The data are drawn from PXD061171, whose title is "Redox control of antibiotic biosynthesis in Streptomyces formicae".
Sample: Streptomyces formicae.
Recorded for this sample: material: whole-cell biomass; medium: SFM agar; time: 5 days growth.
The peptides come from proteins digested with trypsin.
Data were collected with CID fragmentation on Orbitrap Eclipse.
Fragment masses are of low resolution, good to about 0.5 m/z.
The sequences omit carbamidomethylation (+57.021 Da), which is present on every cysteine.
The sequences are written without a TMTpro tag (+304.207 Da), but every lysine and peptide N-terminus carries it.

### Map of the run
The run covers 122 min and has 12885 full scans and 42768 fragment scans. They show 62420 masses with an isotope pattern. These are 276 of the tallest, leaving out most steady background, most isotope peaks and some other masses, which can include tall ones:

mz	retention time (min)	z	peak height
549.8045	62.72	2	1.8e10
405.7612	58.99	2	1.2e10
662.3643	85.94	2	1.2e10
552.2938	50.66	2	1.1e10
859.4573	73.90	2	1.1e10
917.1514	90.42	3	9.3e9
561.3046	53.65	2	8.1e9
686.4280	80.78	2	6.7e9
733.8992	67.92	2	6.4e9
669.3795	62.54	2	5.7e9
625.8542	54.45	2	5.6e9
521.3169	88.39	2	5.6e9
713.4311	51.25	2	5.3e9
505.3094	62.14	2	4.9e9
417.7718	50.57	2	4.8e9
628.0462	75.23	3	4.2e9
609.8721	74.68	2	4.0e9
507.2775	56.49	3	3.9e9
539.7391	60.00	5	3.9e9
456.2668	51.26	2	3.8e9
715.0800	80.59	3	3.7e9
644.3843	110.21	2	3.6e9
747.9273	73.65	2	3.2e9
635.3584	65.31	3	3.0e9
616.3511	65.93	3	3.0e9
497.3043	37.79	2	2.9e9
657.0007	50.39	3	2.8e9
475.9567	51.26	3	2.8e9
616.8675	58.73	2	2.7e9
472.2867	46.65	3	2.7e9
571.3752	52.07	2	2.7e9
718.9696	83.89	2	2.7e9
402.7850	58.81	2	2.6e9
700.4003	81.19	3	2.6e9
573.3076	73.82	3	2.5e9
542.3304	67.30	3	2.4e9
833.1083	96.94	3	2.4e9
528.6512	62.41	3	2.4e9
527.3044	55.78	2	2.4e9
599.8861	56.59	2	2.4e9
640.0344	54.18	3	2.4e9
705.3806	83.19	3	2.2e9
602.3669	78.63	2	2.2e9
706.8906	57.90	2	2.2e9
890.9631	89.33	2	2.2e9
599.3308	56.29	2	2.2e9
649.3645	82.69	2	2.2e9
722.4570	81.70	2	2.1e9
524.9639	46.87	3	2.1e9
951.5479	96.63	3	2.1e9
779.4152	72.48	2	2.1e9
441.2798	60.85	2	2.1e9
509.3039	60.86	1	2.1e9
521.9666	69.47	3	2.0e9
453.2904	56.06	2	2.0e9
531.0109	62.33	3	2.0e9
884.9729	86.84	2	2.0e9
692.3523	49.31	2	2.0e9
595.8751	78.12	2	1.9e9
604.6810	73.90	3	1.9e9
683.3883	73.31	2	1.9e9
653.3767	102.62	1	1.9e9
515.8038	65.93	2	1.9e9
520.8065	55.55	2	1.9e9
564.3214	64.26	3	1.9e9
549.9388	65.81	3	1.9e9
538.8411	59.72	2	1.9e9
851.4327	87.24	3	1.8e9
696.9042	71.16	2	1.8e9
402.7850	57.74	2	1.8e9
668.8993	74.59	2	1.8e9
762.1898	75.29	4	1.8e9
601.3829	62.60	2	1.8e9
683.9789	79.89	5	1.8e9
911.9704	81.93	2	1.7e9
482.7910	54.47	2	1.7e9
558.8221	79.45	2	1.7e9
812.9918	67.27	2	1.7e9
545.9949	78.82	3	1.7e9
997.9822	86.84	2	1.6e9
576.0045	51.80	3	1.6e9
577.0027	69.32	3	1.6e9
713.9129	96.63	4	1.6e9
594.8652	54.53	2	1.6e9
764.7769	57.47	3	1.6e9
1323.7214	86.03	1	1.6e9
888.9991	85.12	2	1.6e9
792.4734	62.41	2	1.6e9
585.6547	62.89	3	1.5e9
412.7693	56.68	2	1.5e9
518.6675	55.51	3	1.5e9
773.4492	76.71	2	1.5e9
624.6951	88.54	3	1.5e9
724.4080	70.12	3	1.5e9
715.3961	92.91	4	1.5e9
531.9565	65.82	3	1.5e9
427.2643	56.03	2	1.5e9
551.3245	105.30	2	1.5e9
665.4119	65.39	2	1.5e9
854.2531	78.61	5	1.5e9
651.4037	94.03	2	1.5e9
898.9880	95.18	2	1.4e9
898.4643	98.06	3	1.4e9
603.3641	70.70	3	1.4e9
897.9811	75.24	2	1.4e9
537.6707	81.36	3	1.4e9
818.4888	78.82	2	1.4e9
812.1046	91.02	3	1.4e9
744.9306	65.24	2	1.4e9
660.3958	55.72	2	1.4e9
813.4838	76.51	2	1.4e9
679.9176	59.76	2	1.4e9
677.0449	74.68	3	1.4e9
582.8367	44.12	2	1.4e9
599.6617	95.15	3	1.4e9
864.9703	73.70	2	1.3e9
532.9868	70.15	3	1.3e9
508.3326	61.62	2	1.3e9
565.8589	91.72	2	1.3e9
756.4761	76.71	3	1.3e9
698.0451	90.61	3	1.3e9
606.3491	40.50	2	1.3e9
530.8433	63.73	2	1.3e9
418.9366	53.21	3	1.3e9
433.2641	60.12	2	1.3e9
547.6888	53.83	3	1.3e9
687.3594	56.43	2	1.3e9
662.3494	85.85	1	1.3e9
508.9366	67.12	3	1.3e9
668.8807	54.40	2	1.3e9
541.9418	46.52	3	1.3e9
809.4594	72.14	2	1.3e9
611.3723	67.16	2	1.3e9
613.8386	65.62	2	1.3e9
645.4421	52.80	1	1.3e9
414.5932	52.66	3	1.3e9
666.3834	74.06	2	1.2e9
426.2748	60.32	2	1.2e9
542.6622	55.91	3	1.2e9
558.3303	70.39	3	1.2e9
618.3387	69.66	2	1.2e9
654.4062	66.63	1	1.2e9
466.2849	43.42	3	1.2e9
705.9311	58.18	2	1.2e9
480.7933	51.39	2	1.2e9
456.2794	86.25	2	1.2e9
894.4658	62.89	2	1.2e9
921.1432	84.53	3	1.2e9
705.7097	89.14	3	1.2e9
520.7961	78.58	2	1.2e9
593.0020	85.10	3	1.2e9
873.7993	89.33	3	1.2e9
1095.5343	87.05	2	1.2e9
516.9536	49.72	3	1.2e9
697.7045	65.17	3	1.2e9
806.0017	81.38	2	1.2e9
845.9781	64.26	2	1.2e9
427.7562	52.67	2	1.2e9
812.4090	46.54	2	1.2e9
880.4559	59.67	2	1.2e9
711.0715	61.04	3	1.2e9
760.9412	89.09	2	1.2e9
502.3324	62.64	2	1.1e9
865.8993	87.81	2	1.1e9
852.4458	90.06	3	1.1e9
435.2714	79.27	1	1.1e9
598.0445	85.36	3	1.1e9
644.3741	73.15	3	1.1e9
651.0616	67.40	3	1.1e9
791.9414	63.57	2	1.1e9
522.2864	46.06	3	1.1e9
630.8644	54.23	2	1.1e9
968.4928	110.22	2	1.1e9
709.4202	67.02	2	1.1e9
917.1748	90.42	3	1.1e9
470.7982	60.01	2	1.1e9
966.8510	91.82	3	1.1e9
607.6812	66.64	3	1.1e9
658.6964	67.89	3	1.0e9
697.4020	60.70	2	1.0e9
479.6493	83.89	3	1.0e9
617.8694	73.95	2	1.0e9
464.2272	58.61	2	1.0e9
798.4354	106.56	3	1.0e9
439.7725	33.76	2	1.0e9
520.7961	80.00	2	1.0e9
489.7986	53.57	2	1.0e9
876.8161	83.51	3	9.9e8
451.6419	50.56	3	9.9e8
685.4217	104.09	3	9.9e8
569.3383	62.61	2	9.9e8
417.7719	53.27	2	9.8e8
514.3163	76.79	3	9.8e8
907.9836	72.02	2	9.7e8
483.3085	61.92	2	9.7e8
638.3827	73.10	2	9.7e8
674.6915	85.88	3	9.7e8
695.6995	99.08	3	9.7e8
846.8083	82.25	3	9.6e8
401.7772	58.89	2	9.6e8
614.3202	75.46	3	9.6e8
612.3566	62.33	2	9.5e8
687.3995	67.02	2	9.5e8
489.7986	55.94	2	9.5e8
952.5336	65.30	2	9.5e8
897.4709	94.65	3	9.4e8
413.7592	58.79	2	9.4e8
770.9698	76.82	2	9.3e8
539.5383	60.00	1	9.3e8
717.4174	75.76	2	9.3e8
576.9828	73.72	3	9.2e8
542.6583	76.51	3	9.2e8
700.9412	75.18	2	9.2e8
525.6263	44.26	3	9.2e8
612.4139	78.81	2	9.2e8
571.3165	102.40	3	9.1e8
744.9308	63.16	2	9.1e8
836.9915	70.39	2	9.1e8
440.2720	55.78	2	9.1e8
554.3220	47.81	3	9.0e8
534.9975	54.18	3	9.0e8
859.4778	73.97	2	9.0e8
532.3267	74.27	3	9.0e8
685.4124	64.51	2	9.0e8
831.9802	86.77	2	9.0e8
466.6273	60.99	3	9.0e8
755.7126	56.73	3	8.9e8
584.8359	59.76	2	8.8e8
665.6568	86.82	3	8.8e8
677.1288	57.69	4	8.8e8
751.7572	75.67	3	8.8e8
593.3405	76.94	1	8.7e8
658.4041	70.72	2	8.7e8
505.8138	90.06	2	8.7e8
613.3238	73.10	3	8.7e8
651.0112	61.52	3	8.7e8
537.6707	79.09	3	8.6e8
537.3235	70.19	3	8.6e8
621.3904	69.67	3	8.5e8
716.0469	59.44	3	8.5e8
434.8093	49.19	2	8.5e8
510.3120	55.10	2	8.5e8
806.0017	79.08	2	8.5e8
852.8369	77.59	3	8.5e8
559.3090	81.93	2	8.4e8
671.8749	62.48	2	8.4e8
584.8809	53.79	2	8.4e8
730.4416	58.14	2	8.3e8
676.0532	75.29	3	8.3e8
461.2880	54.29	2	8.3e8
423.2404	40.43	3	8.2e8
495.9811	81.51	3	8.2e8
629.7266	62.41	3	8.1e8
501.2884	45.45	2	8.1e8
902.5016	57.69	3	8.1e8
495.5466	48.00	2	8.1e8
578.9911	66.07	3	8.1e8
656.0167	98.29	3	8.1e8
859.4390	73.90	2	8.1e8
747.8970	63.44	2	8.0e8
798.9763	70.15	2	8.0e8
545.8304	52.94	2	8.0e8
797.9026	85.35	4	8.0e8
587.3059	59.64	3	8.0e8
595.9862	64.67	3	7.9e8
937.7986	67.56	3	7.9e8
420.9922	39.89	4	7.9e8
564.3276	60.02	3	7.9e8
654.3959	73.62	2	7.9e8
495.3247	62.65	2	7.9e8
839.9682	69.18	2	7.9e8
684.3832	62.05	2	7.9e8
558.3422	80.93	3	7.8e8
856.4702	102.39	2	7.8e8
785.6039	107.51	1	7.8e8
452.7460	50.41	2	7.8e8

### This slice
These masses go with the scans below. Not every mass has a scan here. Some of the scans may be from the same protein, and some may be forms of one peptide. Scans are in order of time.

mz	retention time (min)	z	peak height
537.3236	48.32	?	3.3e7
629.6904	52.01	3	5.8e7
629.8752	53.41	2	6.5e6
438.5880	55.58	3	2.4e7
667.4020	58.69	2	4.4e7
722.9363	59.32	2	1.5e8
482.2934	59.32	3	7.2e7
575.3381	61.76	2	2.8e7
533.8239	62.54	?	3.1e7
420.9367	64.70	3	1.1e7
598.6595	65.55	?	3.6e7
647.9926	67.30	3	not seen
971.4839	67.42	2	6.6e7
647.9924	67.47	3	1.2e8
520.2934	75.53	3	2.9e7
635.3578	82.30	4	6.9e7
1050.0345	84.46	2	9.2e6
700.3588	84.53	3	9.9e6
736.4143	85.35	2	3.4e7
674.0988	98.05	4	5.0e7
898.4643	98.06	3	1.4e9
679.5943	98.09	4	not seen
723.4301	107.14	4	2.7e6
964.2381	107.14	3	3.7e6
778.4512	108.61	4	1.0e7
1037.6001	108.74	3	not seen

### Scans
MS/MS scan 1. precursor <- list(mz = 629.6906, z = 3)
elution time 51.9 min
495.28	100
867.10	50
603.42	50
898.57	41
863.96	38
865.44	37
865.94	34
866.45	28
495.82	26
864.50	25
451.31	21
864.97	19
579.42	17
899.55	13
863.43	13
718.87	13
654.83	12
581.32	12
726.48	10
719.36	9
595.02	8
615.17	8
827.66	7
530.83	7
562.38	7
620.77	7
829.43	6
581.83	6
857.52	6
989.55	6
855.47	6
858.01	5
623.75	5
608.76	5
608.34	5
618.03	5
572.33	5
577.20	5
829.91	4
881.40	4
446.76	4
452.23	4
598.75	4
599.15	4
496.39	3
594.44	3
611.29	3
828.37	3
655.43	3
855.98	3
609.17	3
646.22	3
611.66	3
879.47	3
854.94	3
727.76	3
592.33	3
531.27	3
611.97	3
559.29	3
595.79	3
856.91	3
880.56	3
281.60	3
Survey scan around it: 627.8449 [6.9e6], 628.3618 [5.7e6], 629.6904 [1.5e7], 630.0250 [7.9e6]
Likeliest peptide: REQVGDATFQK
Confidence: very high
Protein: Aminopeptidase N (KY5_1178, A0A291Q3X4)
Annotation:
451.31: y1
452.23: y1 M+1
495.28: b6++
530.83: b7++
579.42: y2
581.32: b8++
654.83: b9++
718.87: b10++
726.48: y3
827.66: y4
898.57: y5
899.55: y5 M+1
989.55: b6

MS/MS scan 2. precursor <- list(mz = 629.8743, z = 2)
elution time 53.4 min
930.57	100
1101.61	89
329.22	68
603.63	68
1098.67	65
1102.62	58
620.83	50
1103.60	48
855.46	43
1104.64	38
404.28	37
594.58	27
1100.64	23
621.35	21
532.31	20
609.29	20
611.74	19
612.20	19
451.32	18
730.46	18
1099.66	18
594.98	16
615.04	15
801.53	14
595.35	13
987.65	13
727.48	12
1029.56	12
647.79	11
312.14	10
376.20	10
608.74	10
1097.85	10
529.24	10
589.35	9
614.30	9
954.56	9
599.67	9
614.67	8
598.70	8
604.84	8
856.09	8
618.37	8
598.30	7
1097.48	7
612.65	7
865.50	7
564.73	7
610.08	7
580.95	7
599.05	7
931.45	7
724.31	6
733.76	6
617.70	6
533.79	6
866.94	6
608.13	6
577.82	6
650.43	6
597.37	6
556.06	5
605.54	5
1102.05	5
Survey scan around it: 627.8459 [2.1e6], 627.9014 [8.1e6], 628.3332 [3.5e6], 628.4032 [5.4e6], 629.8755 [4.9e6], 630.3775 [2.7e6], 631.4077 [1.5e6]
Likeliest peptide: VQVVAEGPR
Confidence: very high
Protein: acylphosphatase (KY5_5758, A0A291QGY8)
Annotation:
312.14: y3-NH3
329.22: y3
376.20: a1
404.28: b1
529.24: y5
532.31: b2
614.30: b3-NH3
620.83: p-H2O++
727.48: y7
730.46: b4
801.53: b5
855.46: y8
930.57: b6
931.45: b6 M+1
987.65: b7

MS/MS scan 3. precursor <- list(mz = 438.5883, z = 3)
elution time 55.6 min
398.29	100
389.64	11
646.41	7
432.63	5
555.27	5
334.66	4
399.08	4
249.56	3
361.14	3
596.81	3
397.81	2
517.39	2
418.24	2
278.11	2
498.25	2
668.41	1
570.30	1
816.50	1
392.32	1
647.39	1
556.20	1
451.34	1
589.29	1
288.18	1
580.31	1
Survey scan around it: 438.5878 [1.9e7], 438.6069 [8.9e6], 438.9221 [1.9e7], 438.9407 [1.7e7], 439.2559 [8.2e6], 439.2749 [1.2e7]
Likeliest peptide: LVELGHGER
Confidence: very high
Protein: Tetratricopeptide repeat protein (KY5_5618c, A0A291QGJ7)
Annotation:
249.56: y4++
278.11: y5++
334.66: y6++
361.14: y3
418.24: b1
432.63: p-H2O+++
498.25: y4
517.39: b2
555.27: y5
556.20: y5 M+1
646.41: b3
647.39: b3 M+1
816.50: b5

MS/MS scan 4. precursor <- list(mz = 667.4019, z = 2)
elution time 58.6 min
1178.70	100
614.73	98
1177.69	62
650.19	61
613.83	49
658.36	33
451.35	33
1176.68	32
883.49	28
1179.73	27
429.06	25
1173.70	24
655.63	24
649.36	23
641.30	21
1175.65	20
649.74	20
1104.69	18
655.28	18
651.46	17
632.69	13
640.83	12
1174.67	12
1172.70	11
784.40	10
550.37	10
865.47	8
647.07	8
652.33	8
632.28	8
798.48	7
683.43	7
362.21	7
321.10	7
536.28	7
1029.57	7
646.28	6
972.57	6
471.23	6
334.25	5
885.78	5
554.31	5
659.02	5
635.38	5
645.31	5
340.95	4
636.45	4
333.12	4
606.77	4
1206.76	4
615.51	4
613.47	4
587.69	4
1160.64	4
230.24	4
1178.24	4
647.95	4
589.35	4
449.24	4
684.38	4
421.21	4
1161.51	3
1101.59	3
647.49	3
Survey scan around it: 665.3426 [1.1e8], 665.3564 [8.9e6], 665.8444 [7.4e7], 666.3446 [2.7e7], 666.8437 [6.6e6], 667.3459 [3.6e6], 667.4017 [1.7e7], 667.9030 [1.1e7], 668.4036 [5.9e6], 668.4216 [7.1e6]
Likeliest peptide: GSSFTVK
Confidence: high
Protein: Aminopeptidase N (KY5_1178, A0A291Q3X4)
Annotation:
334.25: a1
362.21: b1
421.21: a2
449.24: b2
451.35: y1
536.28: b3
550.37: y2
651.46: y3
652.33: y3 M+1
658.36: p-H2O++
683.43: b4
684.38: b4 M+1
784.40: b5
798.48: y4
865.47: b6-H2O
883.49: b6
972.57: y6

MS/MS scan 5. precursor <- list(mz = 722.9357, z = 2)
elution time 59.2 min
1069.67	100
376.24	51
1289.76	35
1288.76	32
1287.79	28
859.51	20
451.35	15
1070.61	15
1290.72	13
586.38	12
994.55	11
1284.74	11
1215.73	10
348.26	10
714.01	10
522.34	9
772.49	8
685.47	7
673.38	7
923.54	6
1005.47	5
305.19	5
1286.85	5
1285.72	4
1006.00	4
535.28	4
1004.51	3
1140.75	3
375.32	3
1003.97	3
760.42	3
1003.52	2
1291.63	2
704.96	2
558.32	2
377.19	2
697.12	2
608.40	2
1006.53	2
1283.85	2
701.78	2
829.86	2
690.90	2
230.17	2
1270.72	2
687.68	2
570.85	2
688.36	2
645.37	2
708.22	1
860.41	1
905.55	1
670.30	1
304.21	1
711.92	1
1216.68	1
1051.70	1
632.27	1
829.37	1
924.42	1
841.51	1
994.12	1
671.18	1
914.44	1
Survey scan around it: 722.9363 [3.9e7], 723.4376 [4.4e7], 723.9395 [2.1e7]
Likeliest peptide: APISSYAK
Confidence: very high
Protein: Catalase (KY5_5164c, A0A291QEZ8)
Annotation:
348.26: a1
376.24: b1
377.19: b1 M+1
451.35: y1
522.34: y2
535.28: y7++
558.32: a3
586.38: b3
673.38: b4
685.47: y3
714.01: p-H2O++
760.42: b5
772.49: y4
859.51: y5
860.41: y5 M+1
905.55: b6-H2O
923.54: b6
924.42: b6 M+1
994.55: b7
1069.67: y7
1070.61: y7 M+1

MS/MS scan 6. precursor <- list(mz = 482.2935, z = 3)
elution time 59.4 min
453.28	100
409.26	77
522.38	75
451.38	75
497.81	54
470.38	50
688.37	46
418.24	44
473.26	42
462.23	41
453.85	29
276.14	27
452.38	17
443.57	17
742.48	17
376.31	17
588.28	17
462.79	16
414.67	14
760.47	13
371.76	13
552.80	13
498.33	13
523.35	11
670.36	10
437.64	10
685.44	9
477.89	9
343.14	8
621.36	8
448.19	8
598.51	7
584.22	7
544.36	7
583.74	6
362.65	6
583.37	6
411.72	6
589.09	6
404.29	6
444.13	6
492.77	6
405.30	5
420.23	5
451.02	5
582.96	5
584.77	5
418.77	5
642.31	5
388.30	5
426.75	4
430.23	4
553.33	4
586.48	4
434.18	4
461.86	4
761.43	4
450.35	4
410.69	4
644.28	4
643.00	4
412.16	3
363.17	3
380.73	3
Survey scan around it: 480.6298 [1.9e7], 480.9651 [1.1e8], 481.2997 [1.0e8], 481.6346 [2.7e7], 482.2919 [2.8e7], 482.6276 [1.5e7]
The same neutral mass as scan 5, in a different charge state and at about the same time. Shared peaks include scan 5's b1, b3, b5, y1, y2 and y3.
Likeliest peptide: APISSYAK
Confidence: very high
Protein: Catalase (KY5_5164c, A0A291QEZ8)
Annotation:
371.76: b5-H2O++
376.31: b1
430.23: y5++
451.38: y1
452.38: y1 M+1
453.28: b6-H2O++
462.23: b6++
473.26: b2
477.89: y6-H2O++
497.81: b7++
522.38: y2
523.35: y2 M+1
586.48: b3
685.44: y3
742.48: b5-H2O
760.47: b5
761.43: b5 M+1

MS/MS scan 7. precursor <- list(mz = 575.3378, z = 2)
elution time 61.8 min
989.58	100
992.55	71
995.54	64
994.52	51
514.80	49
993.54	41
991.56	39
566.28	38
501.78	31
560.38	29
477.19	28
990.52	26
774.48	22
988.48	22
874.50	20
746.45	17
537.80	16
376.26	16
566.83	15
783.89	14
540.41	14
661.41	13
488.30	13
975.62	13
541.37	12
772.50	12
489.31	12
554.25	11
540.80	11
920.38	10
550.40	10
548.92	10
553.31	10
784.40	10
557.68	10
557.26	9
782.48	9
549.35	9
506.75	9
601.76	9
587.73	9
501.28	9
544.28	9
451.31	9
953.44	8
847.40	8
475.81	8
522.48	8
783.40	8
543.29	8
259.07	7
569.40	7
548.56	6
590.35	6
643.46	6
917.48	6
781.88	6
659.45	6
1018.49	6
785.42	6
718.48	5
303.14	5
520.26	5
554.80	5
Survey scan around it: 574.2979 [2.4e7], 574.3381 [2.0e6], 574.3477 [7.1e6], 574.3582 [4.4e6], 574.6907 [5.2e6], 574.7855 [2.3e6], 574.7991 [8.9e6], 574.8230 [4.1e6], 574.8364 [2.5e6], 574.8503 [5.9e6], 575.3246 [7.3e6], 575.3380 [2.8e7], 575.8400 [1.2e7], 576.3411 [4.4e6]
Likeliest peptide: ALAWQTR
Confidence: high
Protein: Tetratricopeptide repeat protein (KY5_5618c, A0A291QGJ7)
Annotation:
259.07: y2-NH3
376.26: b1
489.31: b2
560.38: b3
566.28: p-H2O++
590.35: y4
643.46: y5-H2O
661.41: y5
718.48: a4
746.45: b4
774.48: y6
874.50: b5
975.62: b6

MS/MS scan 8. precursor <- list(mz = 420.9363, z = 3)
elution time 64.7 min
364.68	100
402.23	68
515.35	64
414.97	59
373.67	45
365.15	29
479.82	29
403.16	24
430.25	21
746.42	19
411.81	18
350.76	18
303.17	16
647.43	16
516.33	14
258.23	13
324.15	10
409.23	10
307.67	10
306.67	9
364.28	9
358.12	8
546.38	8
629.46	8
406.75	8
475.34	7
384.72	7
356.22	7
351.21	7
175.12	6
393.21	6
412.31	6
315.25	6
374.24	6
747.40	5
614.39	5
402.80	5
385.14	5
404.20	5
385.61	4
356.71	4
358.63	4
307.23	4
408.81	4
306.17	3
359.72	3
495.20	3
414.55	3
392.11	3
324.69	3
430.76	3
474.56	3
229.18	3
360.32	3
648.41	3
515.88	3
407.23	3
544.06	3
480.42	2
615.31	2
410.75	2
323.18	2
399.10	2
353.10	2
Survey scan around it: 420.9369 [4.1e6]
Likeliest peptide: AGLTVLLGGR
Confidence: very high
Protein: Response regulator transcription factor (J4032_05425, A0ABY3WEP0)
Annotation:
175.12: y1
258.23: y5++
307.67: y6++
358.12: y7++
364.68: b5-H2O++
373.67: b5++
402.23: y4
430.25: b6++
515.35: y5 or b8++
546.38: b3
614.39: y6
615.31: y6 M+1
629.46: b4-H2O
647.43: b4
648.41: b4 M+1
746.42: b5
747.40: b5 M+1

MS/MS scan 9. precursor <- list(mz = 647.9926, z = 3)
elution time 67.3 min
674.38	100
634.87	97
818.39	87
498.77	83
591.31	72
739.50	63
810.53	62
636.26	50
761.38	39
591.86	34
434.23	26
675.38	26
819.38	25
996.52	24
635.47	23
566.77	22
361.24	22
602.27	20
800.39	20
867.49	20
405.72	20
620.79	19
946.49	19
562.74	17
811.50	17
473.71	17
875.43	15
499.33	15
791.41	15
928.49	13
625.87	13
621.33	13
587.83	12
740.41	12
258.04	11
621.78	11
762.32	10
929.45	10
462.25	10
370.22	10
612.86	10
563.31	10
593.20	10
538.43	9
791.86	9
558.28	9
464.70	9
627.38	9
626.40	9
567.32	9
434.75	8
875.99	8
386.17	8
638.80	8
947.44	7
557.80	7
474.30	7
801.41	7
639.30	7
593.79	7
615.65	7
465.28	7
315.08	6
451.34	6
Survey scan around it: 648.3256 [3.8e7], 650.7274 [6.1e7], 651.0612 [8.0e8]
Likeliest peptide: FSTVAGEQGSPDTWR
Confidence: very high
Protein: Catalase (KY5_5164c, A0A291QEZ8)
Annotation:
361.24: y2
462.25: y3
473.71: y8++
498.77: b7++
538.43: y9++
557.80: y10-H2O++
562.74: b8++
566.77: y10++
591.31: b9++
602.27: y11++
625.87: b10-H2O++
634.87: b10++
674.38: y5
675.38: y5 M+1
739.50: b4
740.41: b4 M+1
761.38: y6
762.32: y6 M+1
791.41: b13++
810.53: b5
811.50: b5 M+1
818.39: y7
819.38: y7 M+1
867.49: b6
875.43: b14-H2O++
928.49: y8-H2O
946.49: y8
947.44: y8 M+1
996.52: b7

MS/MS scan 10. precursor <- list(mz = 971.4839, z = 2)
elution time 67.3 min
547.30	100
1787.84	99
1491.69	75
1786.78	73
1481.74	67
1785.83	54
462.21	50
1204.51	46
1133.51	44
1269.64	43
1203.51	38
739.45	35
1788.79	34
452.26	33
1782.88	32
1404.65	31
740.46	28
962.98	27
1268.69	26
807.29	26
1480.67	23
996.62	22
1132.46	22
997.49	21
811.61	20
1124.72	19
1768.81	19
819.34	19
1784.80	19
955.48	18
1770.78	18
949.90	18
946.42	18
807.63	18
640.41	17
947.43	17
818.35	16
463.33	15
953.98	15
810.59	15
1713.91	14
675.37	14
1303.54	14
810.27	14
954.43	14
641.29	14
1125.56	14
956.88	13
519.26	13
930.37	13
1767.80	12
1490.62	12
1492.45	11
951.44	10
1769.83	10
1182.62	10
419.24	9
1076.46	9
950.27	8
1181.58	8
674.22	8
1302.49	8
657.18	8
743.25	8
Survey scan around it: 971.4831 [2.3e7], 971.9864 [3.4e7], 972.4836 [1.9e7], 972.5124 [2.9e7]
Same neutral mass as scan 9, in a different charge state and at about the same time. Shared peaks include scan 9's b4, b5, b7, y3, y5, y7 and y8.
Likeliest peptide: FSTVAGEQGSPDTWR
Confidence: very high
Protein: Catalase (KY5_5164c, A0A291QEZ8)
Annotation:
452.26: b1
462.21: y3
463.33: y3 M+1
640.41: b3
657.18: y5-NH3
674.22: y5
739.45: b4
743.25: y6-H2O
810.59: b5
818.35: y7
946.42: y8
996.62: b7
1132.46: y10
1181.58: b9
1203.51: y11
1268.69: b10
1302.49: y12
1480.67: b12
1490.62: y14
1767.80: b14

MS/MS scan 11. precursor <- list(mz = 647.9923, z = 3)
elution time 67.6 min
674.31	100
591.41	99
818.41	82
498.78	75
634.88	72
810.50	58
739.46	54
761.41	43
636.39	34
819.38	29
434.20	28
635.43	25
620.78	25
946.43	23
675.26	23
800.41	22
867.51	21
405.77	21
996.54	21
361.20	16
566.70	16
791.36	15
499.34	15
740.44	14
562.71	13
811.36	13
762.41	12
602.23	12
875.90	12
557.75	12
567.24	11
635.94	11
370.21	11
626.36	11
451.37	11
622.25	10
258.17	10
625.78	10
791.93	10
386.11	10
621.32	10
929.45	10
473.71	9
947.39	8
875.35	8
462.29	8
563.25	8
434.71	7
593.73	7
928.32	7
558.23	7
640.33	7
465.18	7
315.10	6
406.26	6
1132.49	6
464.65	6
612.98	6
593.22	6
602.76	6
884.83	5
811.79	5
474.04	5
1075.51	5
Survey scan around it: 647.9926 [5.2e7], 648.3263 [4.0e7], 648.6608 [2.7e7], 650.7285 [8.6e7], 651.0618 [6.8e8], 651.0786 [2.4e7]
The same precursor as scan 9 and at about the same time. Shared peaks include scan 9's y3, y5, y6, y7, y8, y8++, y10++ and y11++.
Likeliest peptide: FSTVAGEQGSPDTWR
Confidence: very high
Protein: Catalase (KY5_5164c, A0A291QEZ8)
Annotation:
361.20: y2
405.77: b5++
462.29: y3
473.71: y8++
498.78: b7++
557.75: y10-H2O++
562.71: b8++
566.70: y10++
591.41: b9++
602.23: y11++
634.88: b10++
640.33: b3
674.31: y5
675.26: y5 M+1
739.46: b4
740.44: b4 M+1
761.41: y6
762.41: y6 M+1
791.36: b13++
800.41: y7-H2O
810.50: b5
811.36: b5 M+1
818.41: y7
819.38: y7 M+1
867.51: b6
875.35: b14-H2O++
929.45: y8-NH3
946.43: y8
947.39: y8 M+1
996.54: b7
1075.51: y9
1132.49: y10

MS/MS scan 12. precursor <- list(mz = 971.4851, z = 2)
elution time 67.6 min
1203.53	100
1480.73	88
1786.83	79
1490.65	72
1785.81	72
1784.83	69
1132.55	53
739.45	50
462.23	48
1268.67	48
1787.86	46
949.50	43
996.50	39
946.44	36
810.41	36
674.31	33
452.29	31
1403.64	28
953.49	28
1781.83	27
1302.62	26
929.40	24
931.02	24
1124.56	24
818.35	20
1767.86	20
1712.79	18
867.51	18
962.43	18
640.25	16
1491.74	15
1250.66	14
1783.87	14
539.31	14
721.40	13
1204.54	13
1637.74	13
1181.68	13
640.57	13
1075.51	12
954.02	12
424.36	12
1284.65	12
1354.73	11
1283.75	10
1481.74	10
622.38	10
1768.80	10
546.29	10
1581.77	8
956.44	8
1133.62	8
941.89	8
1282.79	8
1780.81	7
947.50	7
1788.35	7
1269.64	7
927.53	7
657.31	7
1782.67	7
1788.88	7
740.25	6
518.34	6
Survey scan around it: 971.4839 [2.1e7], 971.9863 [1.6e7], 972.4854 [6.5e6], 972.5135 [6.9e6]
The same neutral mass as scan 9, in a different charge state and at about the same time. Recurring here: scan 9's b4, b5, b6, b7, y3, y5, y7 and y8.
Likeliest peptide: FSTVAGEQGSPDTWR
Confidence: very high
Protein: Catalase (KY5_5164c, A0A291QEZ8)
Annotation:
424.36: a1
452.29: b1
462.23: y3
539.31: b2
622.38: b3-H2O
640.25: b3
657.31: y5-NH3
674.31: y5
721.40: b4-H2O
739.45: b4
810.41: b5
818.35: y7
867.51: b6
929.40: y8-NH3
946.44: y8
947.50: y8 M+1
962.43: p-H2O++
996.50: b7
1075.51: y9
1124.56: b8
1132.55: y10
1133.62: y10 M+1
1181.68: b9
1203.53: y11
1204.54: y11 M+1
1250.66: b10-H2O
1268.67: b10
1269.64: b10 M+1
1284.65: y12-H2O
1302.62: y12
1403.64: y13
1480.73: b12
1481.74: b12 M+1
1490.65: y14
1491.74: y14 M+1
1581.77: b13
1767.86: b14
1768.80: b14 M+1

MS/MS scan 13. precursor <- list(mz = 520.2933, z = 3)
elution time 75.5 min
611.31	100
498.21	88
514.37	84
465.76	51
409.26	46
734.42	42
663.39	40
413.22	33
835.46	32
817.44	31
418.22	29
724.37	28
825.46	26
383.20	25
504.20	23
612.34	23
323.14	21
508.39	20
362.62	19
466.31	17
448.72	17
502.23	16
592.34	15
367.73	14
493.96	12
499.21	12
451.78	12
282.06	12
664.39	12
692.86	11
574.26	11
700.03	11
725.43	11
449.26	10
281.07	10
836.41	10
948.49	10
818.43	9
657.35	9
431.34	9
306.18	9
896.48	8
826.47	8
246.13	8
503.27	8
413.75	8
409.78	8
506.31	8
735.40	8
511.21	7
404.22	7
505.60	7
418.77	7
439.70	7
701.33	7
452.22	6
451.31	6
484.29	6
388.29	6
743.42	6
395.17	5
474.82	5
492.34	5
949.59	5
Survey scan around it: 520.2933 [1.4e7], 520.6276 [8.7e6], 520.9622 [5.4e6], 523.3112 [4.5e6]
Likeliest peptide: WTAATLLDHAR
Confidence: very high
Protein: Tetratricopeptide repeat protein (KY5_5618c, A0A291QGJ7)
Annotation:
246.13: y2
306.18: y5++
362.62: y6++
383.20: y3
404.22: y7-H2O++
409.26: b5-H2O++
413.22: y7++
418.22: b5++
439.70: y8-H2O++
448.72: y8++
465.76: b6-H2O++
474.82: b6++
484.29: y9++
498.21: y4
499.21: y4 M+1
514.37: p-H2O+++
592.34: b2
611.31: y5
612.34: y5 M+1
657.35: b9++
663.39: b3
664.39: b3 M+1
692.86: b10++
724.37: y6
725.43: y6 M+1
734.42: b4
735.40: b4 M+1
817.44: b5-H2O
818.43: b5-H2O M+1
825.46: y7
826.47: y7 M+1
835.46: b5
836.41: b5 M+1
896.48: y8
948.49: b6
949.59: b6 M+1

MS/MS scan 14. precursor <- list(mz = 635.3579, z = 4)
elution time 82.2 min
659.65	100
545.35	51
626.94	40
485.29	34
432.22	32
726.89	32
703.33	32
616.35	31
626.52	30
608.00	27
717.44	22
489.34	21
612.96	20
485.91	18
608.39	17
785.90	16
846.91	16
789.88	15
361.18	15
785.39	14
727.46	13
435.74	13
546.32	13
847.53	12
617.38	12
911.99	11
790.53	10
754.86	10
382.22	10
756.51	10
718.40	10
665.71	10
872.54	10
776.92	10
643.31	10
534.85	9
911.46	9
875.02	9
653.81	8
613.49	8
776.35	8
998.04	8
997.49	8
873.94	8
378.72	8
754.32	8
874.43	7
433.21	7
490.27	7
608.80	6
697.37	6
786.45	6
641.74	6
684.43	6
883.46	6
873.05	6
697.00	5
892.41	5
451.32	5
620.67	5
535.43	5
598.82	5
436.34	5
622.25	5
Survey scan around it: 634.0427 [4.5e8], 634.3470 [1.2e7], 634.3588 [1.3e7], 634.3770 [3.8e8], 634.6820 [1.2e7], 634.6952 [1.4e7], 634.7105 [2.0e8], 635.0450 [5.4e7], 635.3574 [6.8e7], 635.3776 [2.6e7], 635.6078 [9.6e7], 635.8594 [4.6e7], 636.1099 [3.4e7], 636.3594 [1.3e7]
Likeliest peptide: AIPGLNVVRPADANETAIAWR
Confidence: very high
Protein: Transketolase (KY5_1859, A0A291Q5W8)
Annotation:
361.18: y2
432.22: y3
433.21: y3 M+1
489.34: b2
490.27: b2 M+1
545.35: y4
546.32: y4 M+1
612.96: b9++
616.35: y5
617.38: y5 M+1
643.31: b4
697.00: b11++
717.44: y6
718.40: y6 M+1
756.51: b5
785.90: y14++
789.88: b13++
846.91: b14++
911.99: b15++
997.49: b17++

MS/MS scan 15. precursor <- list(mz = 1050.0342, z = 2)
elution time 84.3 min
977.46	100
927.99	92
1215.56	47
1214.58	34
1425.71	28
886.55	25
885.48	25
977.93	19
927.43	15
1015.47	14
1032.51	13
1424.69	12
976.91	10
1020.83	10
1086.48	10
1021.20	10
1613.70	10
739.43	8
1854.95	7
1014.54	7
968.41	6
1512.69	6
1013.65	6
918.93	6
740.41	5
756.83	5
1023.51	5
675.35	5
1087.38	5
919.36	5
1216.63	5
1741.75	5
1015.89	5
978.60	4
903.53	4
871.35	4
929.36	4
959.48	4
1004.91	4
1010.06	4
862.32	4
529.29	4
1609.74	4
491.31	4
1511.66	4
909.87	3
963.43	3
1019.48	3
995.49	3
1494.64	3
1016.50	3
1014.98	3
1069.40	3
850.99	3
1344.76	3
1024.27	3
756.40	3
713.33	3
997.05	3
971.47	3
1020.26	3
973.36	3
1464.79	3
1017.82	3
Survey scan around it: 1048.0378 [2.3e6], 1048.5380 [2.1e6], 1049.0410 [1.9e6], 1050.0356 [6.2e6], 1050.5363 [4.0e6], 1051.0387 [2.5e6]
Likeliest peptide: WTYDSEQPLSTQLVQ
Confidence: high
Protein: Aminopeptidase N (KY5_1178, A0A291Q3X4)
Annotation:
491.31: b1
675.35: y6
885.48: y8
995.49: y9-H2O
1013.65: y9
1086.48: b6
1087.38: b6 M+1
1214.58: b7
1344.76: y12
1424.69: b9
1494.64: b10-NH3
1511.66: b10

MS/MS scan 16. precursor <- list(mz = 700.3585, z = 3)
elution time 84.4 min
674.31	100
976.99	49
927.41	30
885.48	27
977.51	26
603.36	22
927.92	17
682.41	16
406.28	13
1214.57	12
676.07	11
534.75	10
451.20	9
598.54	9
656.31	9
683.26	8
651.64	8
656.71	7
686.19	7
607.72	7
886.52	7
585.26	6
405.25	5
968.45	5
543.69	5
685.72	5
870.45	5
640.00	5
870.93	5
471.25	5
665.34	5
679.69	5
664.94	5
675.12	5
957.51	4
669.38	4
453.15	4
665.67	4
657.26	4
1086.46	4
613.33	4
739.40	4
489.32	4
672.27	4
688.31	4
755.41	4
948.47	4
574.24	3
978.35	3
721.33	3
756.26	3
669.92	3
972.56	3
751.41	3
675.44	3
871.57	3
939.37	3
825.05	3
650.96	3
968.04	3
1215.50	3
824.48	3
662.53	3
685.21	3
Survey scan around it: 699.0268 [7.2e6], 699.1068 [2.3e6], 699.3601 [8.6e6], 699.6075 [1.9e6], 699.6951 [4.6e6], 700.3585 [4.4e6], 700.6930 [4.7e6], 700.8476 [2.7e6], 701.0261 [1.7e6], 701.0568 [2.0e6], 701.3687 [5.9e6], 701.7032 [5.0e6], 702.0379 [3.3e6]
Same neutral mass as scan 15, in a different charge state and at about the same time. Recurring here: scan 15's b6, b7 and y8.
Likeliest peptide: WTYDSEQPLSTQLVQ
Confidence: high
Protein: Aminopeptidase N (KY5_1178, A0A291Q3X4)
Annotation:
656.31: b8++
755.41: b3
870.45: b4
885.48: y8
886.52: y8 M+1
927.41: b13++
957.51: b5
976.99: b14++
1086.46: b6
1214.57: b7
1215.50: b7 M+1

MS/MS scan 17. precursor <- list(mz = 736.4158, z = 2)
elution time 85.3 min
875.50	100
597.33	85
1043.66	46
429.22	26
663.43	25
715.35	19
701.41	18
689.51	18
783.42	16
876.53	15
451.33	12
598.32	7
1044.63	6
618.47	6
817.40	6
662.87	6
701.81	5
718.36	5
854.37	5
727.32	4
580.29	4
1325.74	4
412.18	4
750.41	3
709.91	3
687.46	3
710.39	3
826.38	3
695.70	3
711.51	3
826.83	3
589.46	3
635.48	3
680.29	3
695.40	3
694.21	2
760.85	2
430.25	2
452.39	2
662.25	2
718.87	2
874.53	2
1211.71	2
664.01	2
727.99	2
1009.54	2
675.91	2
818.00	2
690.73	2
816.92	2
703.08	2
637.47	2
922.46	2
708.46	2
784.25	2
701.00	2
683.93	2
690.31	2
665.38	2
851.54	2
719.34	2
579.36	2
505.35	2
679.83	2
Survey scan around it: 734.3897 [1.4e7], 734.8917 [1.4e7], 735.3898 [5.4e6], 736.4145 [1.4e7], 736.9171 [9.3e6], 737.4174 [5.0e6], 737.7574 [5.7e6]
Likeliest peptide: SIIAWPAPNAQ
Confidence: very high
Protein: Transketolase (KY5_1859, A0A291Q5W8)
Annotation:
412.18: y4-NH3
429.22: y4
430.25: y4 M+1
505.35: b2
580.29: y6-NH3
597.33: y6
598.32: y6 M+1
618.47: b3
689.51: b4
783.42: y7
784.25: y7 M+1
854.37: y8
875.50: b5
876.53: b5 M+1
1043.66: b7
1044.63: b7 M+1
1325.74: b10

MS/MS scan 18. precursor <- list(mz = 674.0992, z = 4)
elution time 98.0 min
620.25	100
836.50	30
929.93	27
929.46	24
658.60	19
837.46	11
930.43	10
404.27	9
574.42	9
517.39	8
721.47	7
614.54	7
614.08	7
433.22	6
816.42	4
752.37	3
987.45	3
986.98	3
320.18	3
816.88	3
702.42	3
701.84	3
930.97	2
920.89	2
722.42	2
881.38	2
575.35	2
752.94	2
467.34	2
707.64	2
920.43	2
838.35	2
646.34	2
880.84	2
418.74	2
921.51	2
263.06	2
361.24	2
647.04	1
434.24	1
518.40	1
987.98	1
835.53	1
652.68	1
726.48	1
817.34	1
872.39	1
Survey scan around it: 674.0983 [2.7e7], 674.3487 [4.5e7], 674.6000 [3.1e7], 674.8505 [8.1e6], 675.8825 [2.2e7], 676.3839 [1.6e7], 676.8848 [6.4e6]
Likeliest peptide: VLGFDPEQTFEVSDEVLAHTR
Confidence: very high
Protein: Transketolase (KY5_1859, A0A291Q5W8)
Annotation:
404.27: b1
517.39: b2
518.40: b2 M+1
574.42: b3
575.35: b3 M+1
620.25: y16+++
658.60: y17+++
701.84: y12++
721.47: b4
722.42: b4 M+1
752.37: y13++
816.42: y14++
836.50: b5
837.46: b5 M+1
929.93: y16++
987.45: y17++

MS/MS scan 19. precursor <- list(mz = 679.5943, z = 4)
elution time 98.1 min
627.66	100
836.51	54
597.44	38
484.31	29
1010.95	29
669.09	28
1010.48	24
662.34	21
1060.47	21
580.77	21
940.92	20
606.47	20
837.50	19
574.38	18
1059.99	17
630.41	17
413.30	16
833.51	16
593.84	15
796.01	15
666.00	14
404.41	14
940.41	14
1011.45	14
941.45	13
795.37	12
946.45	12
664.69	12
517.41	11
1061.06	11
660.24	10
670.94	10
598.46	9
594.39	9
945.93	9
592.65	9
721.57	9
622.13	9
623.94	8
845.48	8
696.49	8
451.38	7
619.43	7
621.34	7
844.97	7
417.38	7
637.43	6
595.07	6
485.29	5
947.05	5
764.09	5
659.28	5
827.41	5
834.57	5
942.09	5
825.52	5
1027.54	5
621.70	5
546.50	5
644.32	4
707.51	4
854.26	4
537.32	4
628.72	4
Relative to scan 18, this peptide measures about 21.98 Da heavier. Shared peaks include scan 18's b1, b2, b3, b4 and b5. Moved by the same mass, divided by the ion's charge: that scan's y14++ to 827.41, y16+++ to 627.66, y17+++ to 666.00.
Likeliest peptide: VLGFDPEQTFEVSDEVLAHTR with a sodium ion in place of a proton (+21.982 Da); the site is not settled
Confidence: high
Protein: Transketolase (KY5_1859, A0A291Q5W8)
Annotation:
404.41: b1
413.30: y3
484.31: y4
485.29: y4 M+1
517.41: b2
546.50: a3
574.38: b3
597.44: y5
598.46: y5 M+1
627.66: y16+++
666.00: y17+++
696.49: y6
721.57: b4
795.37: b11++
825.52: y7
827.41: y14++
836.51: b5
837.50: b5 M+1
844.97: b12++
940.41: y16++ or y8
945.93: b14++
1010.48: b15++ or y9-NH3
1027.54: y9
1059.99: b16++

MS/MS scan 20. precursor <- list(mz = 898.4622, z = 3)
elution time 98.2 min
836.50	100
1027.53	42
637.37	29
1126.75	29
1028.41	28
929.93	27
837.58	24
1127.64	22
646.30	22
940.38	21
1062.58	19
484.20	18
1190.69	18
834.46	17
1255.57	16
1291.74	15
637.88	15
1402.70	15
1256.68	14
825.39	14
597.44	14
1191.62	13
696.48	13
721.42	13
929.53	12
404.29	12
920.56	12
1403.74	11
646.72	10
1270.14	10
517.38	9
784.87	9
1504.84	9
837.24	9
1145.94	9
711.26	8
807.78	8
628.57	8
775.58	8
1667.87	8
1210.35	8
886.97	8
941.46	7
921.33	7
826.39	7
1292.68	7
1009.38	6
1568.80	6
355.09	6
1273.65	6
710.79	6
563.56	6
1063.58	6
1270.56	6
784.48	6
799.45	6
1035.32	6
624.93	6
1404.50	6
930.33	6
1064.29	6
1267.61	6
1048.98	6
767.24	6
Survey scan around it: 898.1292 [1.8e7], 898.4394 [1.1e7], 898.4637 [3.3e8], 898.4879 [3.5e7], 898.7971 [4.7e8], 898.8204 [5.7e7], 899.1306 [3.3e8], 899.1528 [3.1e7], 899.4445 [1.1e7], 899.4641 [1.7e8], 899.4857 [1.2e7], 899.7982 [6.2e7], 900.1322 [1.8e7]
The same neutral mass as scan 18, at another charge and at about the same time. Recurring here: that scan's b1, b2, b4, b5 and y16++.
Likeliest peptide: VLGFDPEQTFEVSDEVLAHTR
Confidence: very high
Protein: Transketolase (KY5_1859, A0A291Q5W8)
Annotation:
404.29: b1
484.20: y4
517.38: b2
597.44: y5
628.57: y11++
696.48: y6
710.79: b10-H2O++
721.42: b4
775.58: b11-H2O++
784.87: b11++
825.39: y7
826.39: y7 M+1
836.50: b5
920.56: y16-H2O++
929.93: y16++
940.38: y8
941.46: y8 M+1
1009.38: y9-H2O
1027.53: y9
1028.41: y9 M+1
1048.98: b16++
1062.58: b7
1063.58: b7 M+1
1126.75: y10
1127.64: y10 M+1
1145.94: y20++
1190.69: b8
1191.62: b8 M+1
1255.57: y11
1256.68: y11 M+1
1273.65: b9-H2O
1291.74: b9
1292.68: b9 M+1
1402.70: y12
1403.74: y12 M+1

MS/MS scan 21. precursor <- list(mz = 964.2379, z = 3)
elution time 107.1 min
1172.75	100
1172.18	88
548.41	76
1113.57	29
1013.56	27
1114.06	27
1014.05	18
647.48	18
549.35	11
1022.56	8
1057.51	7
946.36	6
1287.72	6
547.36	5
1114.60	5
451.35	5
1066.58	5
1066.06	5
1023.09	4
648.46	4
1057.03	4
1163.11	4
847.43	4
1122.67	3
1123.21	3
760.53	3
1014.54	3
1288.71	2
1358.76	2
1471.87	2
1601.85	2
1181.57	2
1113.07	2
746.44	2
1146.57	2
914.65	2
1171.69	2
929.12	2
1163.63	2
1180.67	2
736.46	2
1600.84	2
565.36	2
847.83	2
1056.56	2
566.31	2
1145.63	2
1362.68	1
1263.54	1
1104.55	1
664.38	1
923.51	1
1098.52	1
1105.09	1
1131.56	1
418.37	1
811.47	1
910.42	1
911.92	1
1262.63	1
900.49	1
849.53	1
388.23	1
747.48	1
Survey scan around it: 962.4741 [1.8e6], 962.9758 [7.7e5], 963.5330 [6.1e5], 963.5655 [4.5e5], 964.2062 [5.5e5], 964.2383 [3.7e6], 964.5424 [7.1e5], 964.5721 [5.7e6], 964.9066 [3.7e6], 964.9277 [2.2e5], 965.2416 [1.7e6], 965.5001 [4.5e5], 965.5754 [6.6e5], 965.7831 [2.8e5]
Likeliest peptide: ILVGDTDLGVALETQTLSLVPK
Confidence: very high
Protein: Aminopeptidase N (KY5_1178, A0A291Q3X4)
Annotation:
418.37: b1
451.35: y1
548.41: y2
549.35: y2 M+1
647.48: y3
648.46: y3 M+1
760.53: y4
847.43: y5
1013.56: b17-H2O++
1022.56: b17++
1057.03: b18-H2O++
1066.58: b18++
1113.57: b19-H2O++ or b8-H2O
1163.11: b20-H2O++
1172.18: b20++
1287.72: b10
1288.71: b10 M+1
1358.76: b11
1471.87: b12

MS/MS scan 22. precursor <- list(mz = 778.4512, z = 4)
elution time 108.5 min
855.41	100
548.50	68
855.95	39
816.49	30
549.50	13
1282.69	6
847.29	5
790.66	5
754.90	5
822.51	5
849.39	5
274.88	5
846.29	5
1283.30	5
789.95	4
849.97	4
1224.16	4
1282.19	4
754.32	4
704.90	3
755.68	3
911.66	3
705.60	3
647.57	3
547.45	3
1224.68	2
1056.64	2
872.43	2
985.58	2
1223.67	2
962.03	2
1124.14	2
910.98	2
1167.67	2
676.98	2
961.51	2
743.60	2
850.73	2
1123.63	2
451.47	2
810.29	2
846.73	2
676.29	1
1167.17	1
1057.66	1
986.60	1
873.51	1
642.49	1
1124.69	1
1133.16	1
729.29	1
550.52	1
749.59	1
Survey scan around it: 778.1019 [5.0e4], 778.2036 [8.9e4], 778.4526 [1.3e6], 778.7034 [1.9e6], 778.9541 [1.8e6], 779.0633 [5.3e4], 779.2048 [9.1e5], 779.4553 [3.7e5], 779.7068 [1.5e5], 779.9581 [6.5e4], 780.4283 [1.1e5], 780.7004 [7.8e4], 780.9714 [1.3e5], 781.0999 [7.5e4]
Likeliest peptide: YGILVGDTDLGVALETQTLSLVPK
Confidence: high
Protein: Aminopeptidase N (KY5_1178, A0A291Q3X4)
Annotation:
274.88: y2++
548.50: y2
549.50: y2 M+1
647.57: y3
789.95: b13++

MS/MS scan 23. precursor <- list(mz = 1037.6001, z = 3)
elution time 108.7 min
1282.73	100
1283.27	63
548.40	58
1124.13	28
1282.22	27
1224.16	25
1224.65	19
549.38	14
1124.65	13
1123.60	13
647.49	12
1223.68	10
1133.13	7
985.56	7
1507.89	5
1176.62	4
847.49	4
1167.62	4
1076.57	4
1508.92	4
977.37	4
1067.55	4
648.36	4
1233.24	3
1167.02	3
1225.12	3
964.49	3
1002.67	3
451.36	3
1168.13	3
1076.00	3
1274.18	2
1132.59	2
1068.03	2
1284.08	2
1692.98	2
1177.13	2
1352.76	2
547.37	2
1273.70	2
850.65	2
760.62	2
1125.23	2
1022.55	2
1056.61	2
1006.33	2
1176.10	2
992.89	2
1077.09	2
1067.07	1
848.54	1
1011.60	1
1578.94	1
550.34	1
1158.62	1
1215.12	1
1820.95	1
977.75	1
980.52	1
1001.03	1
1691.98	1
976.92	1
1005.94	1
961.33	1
Against scan 21, the neutral mass is about 220.09 Da heavier. The peaks in common include scan 21's y1, y2, y3 and y5. Moved by the same mass, divided by the ion's charge: that scan's b10 to 1507.89 (b12 here), b11 to 1578.94 (b13 here), b12 to 1691.98 (b14 here), b17++ to 1132.59 (b19++ here), b20++ to 1282.22 (b22++ here).
Likeliest peptide: YGILVGDTDLGVALETQTLSLVPK
Confidence: very high
Protein: Aminopeptidase N (KY5_1178, A0A291Q3X4)
Annotation:
451.36: y1
548.40: y2
549.38: y2 M+1
647.49: y3
648.36: y3 M+1
847.49: y5
848.54: y5 M+1
985.56: y16-H2O++
1076.57: b18++
1123.60: b8 or b19-H2O++
1132.59: b19++
1223.68: b21-H2O++
1282.22: b22++
1507.89: b12
1508.92: b12 M+1
1578.94: b13
1691.98: b14

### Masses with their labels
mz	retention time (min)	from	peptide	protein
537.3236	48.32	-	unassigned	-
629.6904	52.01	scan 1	REQVGDATFQK	Aminopeptidase N (A0A291Q3X4)
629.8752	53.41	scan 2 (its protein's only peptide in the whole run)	VQVVAEGPR	acylphosphatase (A0A291QGY8) (rests on one peptide)
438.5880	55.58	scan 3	LVELGHGER	Tetratricopeptide repeat protein (A0A291QGJ7)
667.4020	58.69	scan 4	GSSFTVK	Aminopeptidase N (A0A291Q3X4)
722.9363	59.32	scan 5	APISSYAK	Catalase (A0A291QEZ8)
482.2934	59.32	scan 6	APISSYAK	Catalase (A0A291QEZ8)
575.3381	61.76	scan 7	ALAWQTR	Tetratricopeptide repeat protein (A0A291QGJ7)
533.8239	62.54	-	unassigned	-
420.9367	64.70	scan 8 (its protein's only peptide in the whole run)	AGLTVLLGGR	Response regulator transcription factor (A0ABY3WEP0) (rests on one peptide)
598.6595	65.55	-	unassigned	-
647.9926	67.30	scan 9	FSTVAGEQGSPDTWR	Catalase (A0A291QEZ8)
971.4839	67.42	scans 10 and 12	FSTVAGEQGSPDTWR	Catalase (A0A291QEZ8)
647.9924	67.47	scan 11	FSTVAGEQGSPDTWR	Catalase (A0A291QEZ8)
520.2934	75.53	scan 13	WTAATLLDHAR	Tetratricopeptide repeat protein (A0A291QGJ7)
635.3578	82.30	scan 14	AIPGLNVVRPADANETAIAWR	Transketolase (A0A291Q5W8)
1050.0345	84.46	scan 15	WTYDSEQPLSTQLVQ	Aminopeptidase N (A0A291Q3X4)
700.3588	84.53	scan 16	WTYDSEQPLSTQLVQ	Aminopeptidase N (A0A291Q3X4)
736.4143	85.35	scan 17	SIIAWPAPNAQ	Transketolase (A0A291Q5W8)
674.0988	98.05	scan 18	VLGFDPEQTFEVSDEVLAHTR	Transketolase (A0A291Q5W8)
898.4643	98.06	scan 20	VLGFDPEQTFEVSDEVLAHTR	Transketolase (A0A291Q5W8)
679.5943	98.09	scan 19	VLGFDPEQTFEVSDEVLAHTR with a sodium ion in place of a proton (+21.982 Da); the site is not settled	Transketolase (A0A291Q5W8)
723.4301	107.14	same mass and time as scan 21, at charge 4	ILVGDTDLGVALETQTLSLVPK	Aminopeptidase N (A0A291Q3X4)
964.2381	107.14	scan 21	ILVGDTDLGVALETQTLSLVPK	Aminopeptidase N (A0A291Q3X4)
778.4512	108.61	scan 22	YGILVGDTDLGVALETQTLSLVPK	Aminopeptidase N (A0A291Q3X4)
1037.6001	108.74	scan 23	YGILVGDTDLGVALETQTLSLVPK	Aminopeptidase N (A0A291Q3X4)

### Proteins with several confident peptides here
- Scans 1, 4, 15, 16, 21, 22 and 23: 5 peptides of Aminopeptidase N (KY5_1178, A0A291Q3X4). These scans cover residues 134-140, 225-239, 296-319 and 423-433 of its 492 residues.
- Scans 3, 7 and 13: 3 peptides of Tetratricopeptide repeat protein (KY5_5618c, A0A291QGJ7). These scans cover residues 299-307, 325-335 and 898-904 of its 1070 residues.
- Scans 5, 6, 9, 10, 11 and 12: 2 peptides of Catalase (KY5_5164c, A0A291QEZ8). These scans cover residues 89-103 and 356-363 of its 480 residues.
- Scans 14, 17, 18, 19 and 20: 3 peptides of Transketolase (KY5_1859, A0A291Q5W8). These scans cover residues 264-274, 295-315 and 508-528 of its 695 residues.